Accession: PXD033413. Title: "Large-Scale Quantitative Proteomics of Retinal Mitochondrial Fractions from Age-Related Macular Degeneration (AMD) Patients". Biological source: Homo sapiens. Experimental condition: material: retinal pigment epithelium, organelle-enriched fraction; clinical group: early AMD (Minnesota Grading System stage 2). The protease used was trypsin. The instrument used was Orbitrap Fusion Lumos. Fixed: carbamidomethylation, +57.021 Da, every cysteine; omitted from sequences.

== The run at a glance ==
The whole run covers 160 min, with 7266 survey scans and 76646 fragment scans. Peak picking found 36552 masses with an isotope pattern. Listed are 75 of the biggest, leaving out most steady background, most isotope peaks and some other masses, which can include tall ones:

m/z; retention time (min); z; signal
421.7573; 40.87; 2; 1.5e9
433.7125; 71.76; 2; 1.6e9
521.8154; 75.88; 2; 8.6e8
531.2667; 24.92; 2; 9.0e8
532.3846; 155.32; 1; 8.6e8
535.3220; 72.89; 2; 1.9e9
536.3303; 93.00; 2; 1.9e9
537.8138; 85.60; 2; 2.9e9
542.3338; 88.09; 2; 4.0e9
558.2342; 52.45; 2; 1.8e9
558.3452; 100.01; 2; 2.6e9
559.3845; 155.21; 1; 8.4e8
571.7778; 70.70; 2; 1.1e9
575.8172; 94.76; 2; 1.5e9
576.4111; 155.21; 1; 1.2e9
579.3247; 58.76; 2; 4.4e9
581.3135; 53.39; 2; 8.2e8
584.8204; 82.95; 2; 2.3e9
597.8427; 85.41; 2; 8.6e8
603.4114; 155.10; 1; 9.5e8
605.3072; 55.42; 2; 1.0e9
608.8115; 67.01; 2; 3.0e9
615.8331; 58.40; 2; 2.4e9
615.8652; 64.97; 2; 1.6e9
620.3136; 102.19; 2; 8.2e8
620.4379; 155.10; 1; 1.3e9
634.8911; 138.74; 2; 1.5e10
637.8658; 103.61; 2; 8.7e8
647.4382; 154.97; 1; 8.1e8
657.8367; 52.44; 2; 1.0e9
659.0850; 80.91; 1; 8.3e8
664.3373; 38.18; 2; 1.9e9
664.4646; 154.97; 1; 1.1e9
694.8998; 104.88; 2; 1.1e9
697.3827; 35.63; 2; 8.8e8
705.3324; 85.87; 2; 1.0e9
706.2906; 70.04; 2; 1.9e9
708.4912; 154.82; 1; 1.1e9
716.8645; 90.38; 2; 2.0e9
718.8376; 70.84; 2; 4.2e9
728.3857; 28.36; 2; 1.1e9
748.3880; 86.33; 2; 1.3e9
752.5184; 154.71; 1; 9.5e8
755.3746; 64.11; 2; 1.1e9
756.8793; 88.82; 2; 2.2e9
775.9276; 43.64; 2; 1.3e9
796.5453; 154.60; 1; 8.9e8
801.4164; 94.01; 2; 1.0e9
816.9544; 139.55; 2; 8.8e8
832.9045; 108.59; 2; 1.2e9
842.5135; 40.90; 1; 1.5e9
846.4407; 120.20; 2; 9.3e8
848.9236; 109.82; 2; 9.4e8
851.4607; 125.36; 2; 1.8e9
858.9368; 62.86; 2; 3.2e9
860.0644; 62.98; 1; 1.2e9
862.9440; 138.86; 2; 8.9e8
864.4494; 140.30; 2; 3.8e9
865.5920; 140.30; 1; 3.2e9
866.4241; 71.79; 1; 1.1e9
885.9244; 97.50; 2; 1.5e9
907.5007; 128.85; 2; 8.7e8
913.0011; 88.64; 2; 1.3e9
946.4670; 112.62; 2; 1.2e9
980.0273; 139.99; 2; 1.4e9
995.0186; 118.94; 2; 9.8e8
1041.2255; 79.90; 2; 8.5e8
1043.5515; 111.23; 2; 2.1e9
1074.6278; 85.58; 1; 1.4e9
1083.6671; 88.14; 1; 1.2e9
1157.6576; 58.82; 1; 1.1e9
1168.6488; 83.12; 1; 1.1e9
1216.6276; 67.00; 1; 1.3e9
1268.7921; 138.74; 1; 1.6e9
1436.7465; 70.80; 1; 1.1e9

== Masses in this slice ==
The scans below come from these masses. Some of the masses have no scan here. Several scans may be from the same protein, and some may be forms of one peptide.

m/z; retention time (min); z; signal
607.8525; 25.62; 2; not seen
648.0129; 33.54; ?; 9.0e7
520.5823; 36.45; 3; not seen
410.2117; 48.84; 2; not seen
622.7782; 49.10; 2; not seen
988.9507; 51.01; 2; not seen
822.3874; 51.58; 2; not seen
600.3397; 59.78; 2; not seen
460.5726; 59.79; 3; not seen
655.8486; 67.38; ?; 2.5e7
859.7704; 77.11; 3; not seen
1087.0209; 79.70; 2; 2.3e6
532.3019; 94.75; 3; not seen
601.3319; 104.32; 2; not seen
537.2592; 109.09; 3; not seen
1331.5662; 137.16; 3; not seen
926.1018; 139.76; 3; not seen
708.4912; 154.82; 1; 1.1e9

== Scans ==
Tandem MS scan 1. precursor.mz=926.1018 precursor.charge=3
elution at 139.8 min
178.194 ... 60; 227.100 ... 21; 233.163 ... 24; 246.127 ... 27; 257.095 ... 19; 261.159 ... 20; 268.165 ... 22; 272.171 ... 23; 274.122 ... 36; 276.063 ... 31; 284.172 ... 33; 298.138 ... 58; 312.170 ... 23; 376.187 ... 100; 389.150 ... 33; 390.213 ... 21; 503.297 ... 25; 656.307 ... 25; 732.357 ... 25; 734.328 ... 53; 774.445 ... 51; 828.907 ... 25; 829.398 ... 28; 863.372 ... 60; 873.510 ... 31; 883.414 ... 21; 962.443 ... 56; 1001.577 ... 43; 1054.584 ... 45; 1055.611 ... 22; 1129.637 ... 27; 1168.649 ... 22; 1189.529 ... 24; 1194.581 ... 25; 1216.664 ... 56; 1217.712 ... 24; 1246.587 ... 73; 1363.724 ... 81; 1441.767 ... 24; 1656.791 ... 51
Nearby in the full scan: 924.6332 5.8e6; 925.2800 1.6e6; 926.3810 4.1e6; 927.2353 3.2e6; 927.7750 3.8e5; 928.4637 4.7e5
Peak identities: 1246.587 [y11]; 863.372 [y7]; 298.138 [PEA internal]; 962.443 [y8]; 734.328 [y6]; 1656.791 [y15]; 274.122 [b2]; 284.172 [y2]; 389.150 [b3]; 246.127 [a2]; 828.907 [y15^2+]; 1194.581 [y22^2+]; 656.307 [b6]; 268.165 [PGL internal]
Putative peptide: ICDPGLTSFEPEALGNLVEGMDFHK [highly likely, 90%]
Looks chimeric with: LFDIFSQQVATVIQSR, 2+, precursor 926.50. Ions: 261.159 [b2]; 376.187 [b3]; 390.213 [y3]; 503.297 [y4]; 774.445 [y7]; 873.510 [y8]; 1001.577 [y9]; 1129.637 [y10]; 1216.664 [y11]; 1363.724 [y12]

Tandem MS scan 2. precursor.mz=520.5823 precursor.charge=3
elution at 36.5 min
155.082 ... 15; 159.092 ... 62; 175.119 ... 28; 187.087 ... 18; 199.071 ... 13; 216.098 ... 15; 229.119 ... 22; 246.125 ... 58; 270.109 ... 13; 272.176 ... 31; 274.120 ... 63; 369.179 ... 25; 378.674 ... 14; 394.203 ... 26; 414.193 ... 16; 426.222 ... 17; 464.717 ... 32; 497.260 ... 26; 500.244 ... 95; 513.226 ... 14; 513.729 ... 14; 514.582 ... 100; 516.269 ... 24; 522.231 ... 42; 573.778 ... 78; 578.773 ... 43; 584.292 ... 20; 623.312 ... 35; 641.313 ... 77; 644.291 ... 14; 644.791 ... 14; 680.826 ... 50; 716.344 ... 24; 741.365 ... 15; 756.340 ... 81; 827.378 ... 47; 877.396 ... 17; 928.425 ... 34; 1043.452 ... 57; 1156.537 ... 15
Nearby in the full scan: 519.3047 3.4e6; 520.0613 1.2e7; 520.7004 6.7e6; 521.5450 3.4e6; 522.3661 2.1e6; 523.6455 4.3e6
Peak identities: 514.582 [parent-H2O^3+]; 500.244 [y8^2+]; 573.778 [y9^2+]; 680.826 [y11^2+]; 623.312 [y10^2+]; 175.119 [y1]; 394.203 [y6^2+]; 516.269 [y4]; 716.344 [y12^2+]
Putative peptide: QADVFPDRDHFGR [almost certain, 99%]
Looks chimeric with: GASWIDTADGSANHR, 3+, precursor 519.91. Ions: 216.098 [b3]; 426.222 [y3]; 497.260 [y4]; 584.292 [y5]; 641.313 [y6]; 756.340 [y7]; 827.378 [y8]; 928.425 [y9]; 1043.452 [y10]; 1156.537 [y11]

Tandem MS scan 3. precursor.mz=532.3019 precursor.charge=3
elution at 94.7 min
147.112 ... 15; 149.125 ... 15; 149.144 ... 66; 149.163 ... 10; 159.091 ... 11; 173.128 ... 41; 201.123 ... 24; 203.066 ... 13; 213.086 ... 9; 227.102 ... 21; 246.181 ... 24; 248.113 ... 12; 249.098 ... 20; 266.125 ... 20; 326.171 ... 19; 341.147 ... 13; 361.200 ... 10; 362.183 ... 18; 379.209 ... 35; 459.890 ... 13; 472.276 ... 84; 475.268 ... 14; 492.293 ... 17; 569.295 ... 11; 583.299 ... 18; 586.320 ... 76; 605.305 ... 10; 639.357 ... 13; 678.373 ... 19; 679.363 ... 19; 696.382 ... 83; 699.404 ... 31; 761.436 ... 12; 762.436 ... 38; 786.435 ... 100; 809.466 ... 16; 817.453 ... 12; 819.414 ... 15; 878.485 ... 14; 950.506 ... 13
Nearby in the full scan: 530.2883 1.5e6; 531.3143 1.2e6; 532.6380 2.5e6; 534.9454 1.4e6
Peak identities: 786.435 [y7]; 472.276 [y4]; 696.382 [b6]; 586.320 [y5]; 173.128 [IS-CO internal]; 379.209 [b3]; 699.404 [y6]; 246.181 [y2]; 201.123 [IS internal]; 227.102 [PE internal]; 249.098 [b2-NH3]; 266.125 [b2]; 678.373 [b6-H2O]; 326.171 [PEV internal]; 362.183 [b3-NH3]; 492.293 [b4]; 809.466 [b7]; 147.112 [y1]; 878.485 [b8-H2O]; 475.268 [b4-NH3]; 341.147 [NPE internal]; 639.357 [b5]; 248.113 [b2-H2O]; 569.295 [y5-NH3]; 361.200 [b3-H2O]
Putative peptide: QHIIFGISLNPEVK [almost certain, 99%]

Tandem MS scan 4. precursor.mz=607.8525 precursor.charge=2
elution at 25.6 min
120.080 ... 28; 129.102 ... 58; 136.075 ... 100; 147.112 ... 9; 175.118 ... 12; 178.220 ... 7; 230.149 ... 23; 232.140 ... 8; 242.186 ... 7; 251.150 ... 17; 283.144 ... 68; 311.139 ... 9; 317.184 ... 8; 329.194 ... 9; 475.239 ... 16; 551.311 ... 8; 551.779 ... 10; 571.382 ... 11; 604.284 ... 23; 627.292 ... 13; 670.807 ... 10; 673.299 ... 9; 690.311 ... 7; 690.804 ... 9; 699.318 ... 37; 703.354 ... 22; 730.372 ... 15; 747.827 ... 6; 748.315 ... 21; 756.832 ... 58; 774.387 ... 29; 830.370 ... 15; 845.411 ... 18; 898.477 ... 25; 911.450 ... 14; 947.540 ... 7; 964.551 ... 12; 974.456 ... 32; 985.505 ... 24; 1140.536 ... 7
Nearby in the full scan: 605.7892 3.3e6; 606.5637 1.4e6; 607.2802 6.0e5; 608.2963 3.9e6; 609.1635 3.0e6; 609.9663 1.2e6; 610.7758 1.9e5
Peak identities: 129.102 [y1-H2O]; 251.150 [b2]; 964.551 [y8]; 571.382 [y5]; 147.112 [y1]; 551.311 [y9^2+]; 242.186 [y2-H2O]
Putative peptide: LHQQHPLTLK [highly likely, 90%]

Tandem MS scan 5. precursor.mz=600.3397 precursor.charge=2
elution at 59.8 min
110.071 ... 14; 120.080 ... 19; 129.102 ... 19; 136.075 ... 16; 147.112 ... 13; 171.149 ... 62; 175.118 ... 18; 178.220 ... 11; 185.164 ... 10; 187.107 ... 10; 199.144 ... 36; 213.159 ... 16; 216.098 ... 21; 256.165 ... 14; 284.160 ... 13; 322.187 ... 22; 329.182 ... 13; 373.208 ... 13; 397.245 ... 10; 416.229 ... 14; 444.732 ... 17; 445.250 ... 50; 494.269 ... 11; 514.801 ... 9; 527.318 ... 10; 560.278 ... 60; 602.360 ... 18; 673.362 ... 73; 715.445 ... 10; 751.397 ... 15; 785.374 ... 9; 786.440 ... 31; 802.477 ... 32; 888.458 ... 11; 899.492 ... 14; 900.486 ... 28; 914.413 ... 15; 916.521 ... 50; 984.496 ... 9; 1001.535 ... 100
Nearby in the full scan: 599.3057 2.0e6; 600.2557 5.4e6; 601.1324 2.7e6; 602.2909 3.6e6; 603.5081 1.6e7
Peak identities: 1001.535 [y9]; 673.362 [y6]; 171.149 [a2]; 560.278 [y5]; 445.250 [y4]; 199.144 [b2]; 786.440 [y7]; 900.486 [y8]; 216.098 [TN internal]; 175.118 [y1]; 329.182 [TNL internal]; 527.318 [b5]
Putative peptide: VVTNLIDGVNR [almost certain, 99%]

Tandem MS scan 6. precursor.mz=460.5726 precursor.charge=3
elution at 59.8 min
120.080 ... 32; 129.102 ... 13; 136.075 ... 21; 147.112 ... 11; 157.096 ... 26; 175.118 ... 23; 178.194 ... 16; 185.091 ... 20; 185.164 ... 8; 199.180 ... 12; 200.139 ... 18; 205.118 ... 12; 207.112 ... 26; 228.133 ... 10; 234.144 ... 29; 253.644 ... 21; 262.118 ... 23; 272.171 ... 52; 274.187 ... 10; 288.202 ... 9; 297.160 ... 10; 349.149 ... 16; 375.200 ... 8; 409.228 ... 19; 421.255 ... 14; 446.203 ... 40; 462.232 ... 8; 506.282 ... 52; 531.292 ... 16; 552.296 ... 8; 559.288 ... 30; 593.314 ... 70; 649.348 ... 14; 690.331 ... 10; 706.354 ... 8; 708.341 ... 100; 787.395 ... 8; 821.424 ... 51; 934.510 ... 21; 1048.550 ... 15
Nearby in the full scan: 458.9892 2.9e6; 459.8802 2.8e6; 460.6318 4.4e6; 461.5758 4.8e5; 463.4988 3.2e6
Peak identities: 708.341 [y6]; 593.314 [y5]; 272.171 [y2]; 506.282 [y4]; 821.424 [y7]; 446.203 [b4]; 120.080 [Imm-F]; 559.288 [b5]; 157.096 [a2]; 175.118 [y1]; 262.118 [FN internal]; 934.510 [y8]; 253.644 [y4^2+]; 185.091 [b2]; 409.228 [y3]; 200.139 [NL-CO internal]; 531.292 [a5]; 349.149 [SFN internal]; 1048.550 [y9]; 205.118 [y3^2+]; 228.133 [NL internal]; 297.160 [y5^2+]; 690.331 [y6-H2O]; 375.200 [FNL internal]; 462.232 [SFNL internal]; 787.395 [b7]
Putative peptide: PSFNLLDSPHPR [almost certain, 99%]

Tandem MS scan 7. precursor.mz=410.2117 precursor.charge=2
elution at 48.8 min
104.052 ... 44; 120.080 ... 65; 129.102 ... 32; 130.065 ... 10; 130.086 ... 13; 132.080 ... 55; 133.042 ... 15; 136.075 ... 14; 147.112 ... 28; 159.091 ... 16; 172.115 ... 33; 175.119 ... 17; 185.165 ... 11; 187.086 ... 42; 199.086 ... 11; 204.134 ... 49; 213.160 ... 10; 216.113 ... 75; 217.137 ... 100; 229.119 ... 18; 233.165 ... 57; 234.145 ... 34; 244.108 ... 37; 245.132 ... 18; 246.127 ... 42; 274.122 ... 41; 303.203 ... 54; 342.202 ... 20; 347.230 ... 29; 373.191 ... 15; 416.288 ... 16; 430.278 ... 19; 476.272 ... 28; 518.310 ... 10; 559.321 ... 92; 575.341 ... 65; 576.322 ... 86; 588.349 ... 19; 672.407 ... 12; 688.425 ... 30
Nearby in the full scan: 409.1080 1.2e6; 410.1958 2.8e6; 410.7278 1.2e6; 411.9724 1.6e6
Peak identities: 576.322 [y5]; 216.113 [a2]; 303.203 [y3]; 204.134 [y2]; 244.108 [b2]; 129.102 [y1-H2O]; 147.112 [y1]; 159.091 [Imm-W]; 416.288 [y4]; 373.191 [y6-NH3^2+]; 133.042 [Imm-C(cam)]; 130.086 [y1-NH3]
Putative peptide: GWCIVGK [almost certain, 99%]

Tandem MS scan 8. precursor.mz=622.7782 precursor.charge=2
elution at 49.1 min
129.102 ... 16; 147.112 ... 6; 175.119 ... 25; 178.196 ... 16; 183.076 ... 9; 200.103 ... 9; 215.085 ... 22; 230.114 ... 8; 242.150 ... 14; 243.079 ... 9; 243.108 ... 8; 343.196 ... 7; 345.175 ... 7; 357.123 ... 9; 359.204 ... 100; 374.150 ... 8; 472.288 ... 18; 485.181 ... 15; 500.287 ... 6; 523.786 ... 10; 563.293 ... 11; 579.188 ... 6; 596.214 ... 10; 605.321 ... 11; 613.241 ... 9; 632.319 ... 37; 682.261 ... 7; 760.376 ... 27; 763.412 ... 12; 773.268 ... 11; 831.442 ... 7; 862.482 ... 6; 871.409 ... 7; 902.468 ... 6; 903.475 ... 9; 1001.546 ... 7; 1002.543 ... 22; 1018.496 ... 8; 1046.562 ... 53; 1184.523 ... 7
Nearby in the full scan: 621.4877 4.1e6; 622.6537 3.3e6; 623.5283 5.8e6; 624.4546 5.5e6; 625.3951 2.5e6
Peak identities: 359.204 [y3]; 632.319 [y5]; 760.376 [y6]; 175.119 [y1]; 472.288 [y4]; 485.181 [b4]; 773.268 [b6]; 596.214 [b5-NH3]; 613.241 [b5]; 357.123 [b3-NH3]; 374.150 [b3]; 871.409 [y7]
Putative peptide: CVNQ(-nh3)QCIPSR [more likely than not, 65%] or CVN(-nh3)QQCIPSR [less likely, 10%]
The fragments leave the site open.

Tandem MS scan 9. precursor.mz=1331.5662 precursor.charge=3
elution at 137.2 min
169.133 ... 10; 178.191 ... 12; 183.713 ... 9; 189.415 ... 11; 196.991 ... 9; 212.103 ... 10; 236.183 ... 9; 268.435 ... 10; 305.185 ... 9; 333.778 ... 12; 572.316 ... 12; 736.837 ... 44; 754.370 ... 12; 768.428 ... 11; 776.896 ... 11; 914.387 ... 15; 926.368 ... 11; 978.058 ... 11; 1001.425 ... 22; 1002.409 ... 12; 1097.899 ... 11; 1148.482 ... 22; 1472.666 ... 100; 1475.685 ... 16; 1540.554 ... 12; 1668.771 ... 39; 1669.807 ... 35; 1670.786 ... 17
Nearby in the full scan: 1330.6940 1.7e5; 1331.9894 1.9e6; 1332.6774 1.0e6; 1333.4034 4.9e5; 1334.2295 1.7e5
Peak identities: 1472.666 [y14]; 736.837 [y14^2+]; 1668.771 [y16]; 1001.425 [y9]; 1148.482 [y10]; 914.387 [y8]; 212.103 [PGG internal]
Putative peptide: NAAESSNGCSNNMNACQQICLPVPGGLFSCACATGFK [about even, 60%]

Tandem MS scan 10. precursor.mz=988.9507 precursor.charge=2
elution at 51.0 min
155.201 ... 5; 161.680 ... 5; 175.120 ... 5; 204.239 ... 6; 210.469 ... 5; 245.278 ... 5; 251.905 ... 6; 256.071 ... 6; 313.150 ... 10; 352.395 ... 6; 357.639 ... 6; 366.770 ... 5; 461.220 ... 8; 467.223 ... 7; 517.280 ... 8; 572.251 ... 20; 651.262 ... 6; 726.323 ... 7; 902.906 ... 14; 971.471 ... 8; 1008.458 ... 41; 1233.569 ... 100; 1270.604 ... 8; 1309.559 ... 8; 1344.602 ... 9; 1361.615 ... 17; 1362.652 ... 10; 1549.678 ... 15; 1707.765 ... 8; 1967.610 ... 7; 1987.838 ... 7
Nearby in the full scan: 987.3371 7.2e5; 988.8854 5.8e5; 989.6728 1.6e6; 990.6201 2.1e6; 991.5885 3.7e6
Peak identities: 1233.569 [y11]; 1008.458 [y9]; 572.251 [PSAGMQ internal]; 1361.615 [y12]; 1549.678 [y14]; 902.906 [y17^2+]; 313.150 [QPS internal]; 1344.602 [y12-NH3]; 1707.765 [y16]; 726.323 [b8-H2O]; 467.223 [b6-H2O]; 175.120 [y1]
Putative peptide: TAPSAGMQPQPSLCSSAMR [highly likely, 90%]

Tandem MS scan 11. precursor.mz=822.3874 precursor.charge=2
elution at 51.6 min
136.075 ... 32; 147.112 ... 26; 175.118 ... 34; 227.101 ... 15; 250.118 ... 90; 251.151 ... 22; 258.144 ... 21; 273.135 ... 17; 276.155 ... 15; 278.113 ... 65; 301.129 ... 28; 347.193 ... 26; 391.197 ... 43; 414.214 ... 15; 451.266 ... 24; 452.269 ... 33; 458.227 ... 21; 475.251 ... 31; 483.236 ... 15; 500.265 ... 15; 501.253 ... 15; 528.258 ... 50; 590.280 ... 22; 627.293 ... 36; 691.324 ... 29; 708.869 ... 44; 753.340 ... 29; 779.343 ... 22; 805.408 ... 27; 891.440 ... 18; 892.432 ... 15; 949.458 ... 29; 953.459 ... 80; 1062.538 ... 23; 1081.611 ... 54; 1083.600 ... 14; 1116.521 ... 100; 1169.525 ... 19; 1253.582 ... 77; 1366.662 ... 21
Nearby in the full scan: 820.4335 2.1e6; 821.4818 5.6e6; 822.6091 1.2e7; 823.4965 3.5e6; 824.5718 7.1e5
Peak identities: 1116.521 [y9]; 250.118 [a2]; 953.459 [y8]; 1253.582 [y10]; 278.113 [b2]; 528.258 [b4]; 391.197 [b3]; 627.293 [y10^2+]; 136.075 [Imm-Y]; 475.251 [y4]; 753.340 [y6]; 691.324 [b5]; 301.129 [HY internal]; 147.112 [y1]; 347.193 [y3]; 251.151 [LH internal]; 590.280 [y5]; 1366.662 [y11]; 258.144 [y2-H2O]; 458.227 [y4-NH3]; 1169.525 [b9]; 891.440 [b7]; 273.135 [HY-CO internal]; 276.155 [y2]; 414.214 [YLH internal]; 500.265 [a4]
Putative peptide: NYLHYSLYDQAEK [almost certain, 99%]

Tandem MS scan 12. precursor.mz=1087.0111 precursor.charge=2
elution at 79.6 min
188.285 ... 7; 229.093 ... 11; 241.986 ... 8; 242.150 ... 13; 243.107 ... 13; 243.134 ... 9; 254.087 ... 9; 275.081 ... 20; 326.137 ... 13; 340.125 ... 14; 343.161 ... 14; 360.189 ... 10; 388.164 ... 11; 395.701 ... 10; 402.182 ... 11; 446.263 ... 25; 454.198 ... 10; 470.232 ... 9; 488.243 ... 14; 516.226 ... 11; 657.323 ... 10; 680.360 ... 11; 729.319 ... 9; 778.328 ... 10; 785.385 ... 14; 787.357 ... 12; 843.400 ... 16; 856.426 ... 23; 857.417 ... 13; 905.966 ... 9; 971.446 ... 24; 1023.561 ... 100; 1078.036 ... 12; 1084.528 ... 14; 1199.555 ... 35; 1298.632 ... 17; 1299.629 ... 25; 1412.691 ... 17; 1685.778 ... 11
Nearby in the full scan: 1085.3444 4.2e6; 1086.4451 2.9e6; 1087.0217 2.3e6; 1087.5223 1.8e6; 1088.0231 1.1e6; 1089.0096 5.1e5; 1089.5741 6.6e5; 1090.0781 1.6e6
Peak identities: 1199.555 [b12]; 1299.629 [b13 M+1]; 971.446 [b10]; 856.426 [b9]; 1412.691 [b14]; 1298.632 [b13]; 843.400 [b16^2+]; 785.385 [b8]; 343.161 [y3-NH3]; 1084.528 [b11]; 488.243 [y4]; 1685.778 [b16]; 402.182 [CLQ internal]; 388.164 [NCL internal]; 516.226 [NCLQ internal]; 657.323 [b7]; 778.328 [b15-NH3^2+]; 360.189 [y3]; 243.134 [b2]
Putative peptide: LEGGKGDQADLDVNCLQNNL [almost certain, 99%]

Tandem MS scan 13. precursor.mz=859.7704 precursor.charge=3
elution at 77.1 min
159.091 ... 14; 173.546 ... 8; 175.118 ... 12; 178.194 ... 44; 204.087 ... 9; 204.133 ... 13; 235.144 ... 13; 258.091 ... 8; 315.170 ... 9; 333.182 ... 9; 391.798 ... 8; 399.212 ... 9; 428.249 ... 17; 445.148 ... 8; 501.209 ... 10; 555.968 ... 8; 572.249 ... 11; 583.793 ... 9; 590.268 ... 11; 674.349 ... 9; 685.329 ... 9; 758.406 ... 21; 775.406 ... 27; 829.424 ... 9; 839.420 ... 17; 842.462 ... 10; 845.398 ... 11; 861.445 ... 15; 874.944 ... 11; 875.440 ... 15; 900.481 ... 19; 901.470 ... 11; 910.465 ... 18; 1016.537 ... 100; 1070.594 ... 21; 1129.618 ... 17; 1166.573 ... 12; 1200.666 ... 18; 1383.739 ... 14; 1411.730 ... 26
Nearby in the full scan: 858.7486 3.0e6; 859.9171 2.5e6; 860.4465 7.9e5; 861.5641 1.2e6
Peak identities: 1411.730 [b13]; 758.406 [y7]; 900.481 [y9]; 910.465 [b17^2+]; 839.420 [b15^2+]; 428.249 [y4-H2O]; 875.440 [b16^2+ M+1]; 1383.739 [a13]; 204.133 [y2]; 1166.573 [y11]; 901.470 [b17-H2O^2+]; 874.944 [b16^2+]; 315.170 [y3-H2O]; 583.793 [y11^2+]; 333.182 [y3]
Putative peptide: ERPQPVQAFSSALHEAAPSQLEGK [highly likely, 90%]

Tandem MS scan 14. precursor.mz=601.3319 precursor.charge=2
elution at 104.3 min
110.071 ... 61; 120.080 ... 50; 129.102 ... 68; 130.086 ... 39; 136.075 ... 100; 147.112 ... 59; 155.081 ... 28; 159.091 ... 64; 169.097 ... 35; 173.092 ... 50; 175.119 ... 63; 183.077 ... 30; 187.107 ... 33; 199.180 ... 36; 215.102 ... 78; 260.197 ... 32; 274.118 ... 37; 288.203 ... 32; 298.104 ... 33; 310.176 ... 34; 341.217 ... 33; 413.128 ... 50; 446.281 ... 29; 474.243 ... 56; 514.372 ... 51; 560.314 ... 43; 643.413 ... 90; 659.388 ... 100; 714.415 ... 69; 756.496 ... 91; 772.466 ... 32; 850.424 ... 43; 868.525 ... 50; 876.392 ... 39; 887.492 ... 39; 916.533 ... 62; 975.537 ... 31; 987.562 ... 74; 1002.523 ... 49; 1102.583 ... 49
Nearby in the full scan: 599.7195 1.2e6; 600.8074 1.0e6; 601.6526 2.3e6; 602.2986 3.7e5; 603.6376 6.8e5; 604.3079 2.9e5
Peak identities: 756.496 [y6]; 643.413 [y5]; 215.102 [b2]; 987.562 [y8]; 175.119 [y1]; 916.533 [y7]; 514.372 [y4]; 1102.583 [y9]; 187.107 [a2]; 288.203 [y2]
Putative peptide: VDACLELLIR [almost certain, 99%]
Looks chimeric with: EADDIVNWLK, 2+, precursor 601.80. Ions: 147.112 [y1]; 260.197 [y2]; 560.314 [y4]; 659.388 [y5]; 772.466 [y6]; 887.492 [y7]; 1002.523 [y8]

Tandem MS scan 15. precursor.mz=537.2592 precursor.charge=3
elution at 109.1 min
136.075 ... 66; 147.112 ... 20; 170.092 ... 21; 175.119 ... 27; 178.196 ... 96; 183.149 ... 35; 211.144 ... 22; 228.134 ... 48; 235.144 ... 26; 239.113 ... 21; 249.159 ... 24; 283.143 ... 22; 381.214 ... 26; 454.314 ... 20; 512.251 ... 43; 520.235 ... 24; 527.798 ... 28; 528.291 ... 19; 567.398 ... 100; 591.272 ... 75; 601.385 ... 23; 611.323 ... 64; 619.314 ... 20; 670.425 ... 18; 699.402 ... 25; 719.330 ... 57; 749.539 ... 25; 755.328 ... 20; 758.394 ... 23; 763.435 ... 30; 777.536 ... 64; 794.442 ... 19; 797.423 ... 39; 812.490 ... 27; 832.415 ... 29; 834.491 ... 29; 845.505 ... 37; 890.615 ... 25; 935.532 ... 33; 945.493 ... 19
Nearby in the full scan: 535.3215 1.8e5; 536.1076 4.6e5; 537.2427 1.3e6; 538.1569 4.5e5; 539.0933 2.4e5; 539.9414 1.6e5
Peak identities: 611.323 [y5]; 512.251 [y4]; 381.214 [y3]; 758.394 [y6]; 147.112 [y1]; 755.328 [b6]
Putative peptide: NMVHWSPFVMSFK [highly likely, 90%]

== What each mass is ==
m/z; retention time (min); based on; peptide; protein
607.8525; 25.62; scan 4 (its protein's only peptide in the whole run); LHQQHPLTLK; PRKCZ (rests on one peptide)
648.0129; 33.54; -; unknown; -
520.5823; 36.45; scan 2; QADVFPDRDHFGR; MCCC2
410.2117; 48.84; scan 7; GWCIVGK; RNF121 (or a close relative)
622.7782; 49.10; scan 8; CVNQ(-nh3)QCIPSR (uncertain); LRP2, if the peptide is right
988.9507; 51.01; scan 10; TAPSAGMQPQPSLCSSAMR; CAMK2G
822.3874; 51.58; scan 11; NYLHYSLYDQAEK; PSMD3
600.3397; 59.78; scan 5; VVTNLIDGVNR; KATNIP
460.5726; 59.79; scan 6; PSFNLLDSPHPR; PHKA1
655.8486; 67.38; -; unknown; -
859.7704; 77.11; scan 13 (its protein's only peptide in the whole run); ERPQPVQAFSSALHEAAPSQLEGK; C1orf198 (rests on one peptide)
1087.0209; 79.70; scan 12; LEGGKGDQADLDVNCLQNNL; CSPG5
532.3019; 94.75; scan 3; QHIIFGISLNPEVK; LRP2
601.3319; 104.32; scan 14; VDACLELLIR; COPB2
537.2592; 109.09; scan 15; NMVHWSPFVMSFK; ITPKB
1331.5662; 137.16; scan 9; NAAESSNGCSNNMNACQQICLPVPGGLFSCACATGFK (uncertain); LRP2, if the peptide is right
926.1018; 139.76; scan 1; ICDPGLTSFEPEALGNLVEGMDFHK; CAMK2G
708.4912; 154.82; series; probably an ethoxylated polymer, in a series 44.026 Da apart in neutral mass; -

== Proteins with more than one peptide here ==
- Scans 1 and 10: 2 peptides of Calcium/calmodulin-dependent protein kinase type II subunit gamma (CAMK2G, Q13555). These scans cover residues 408-426 and 452-476 of its 558 residues.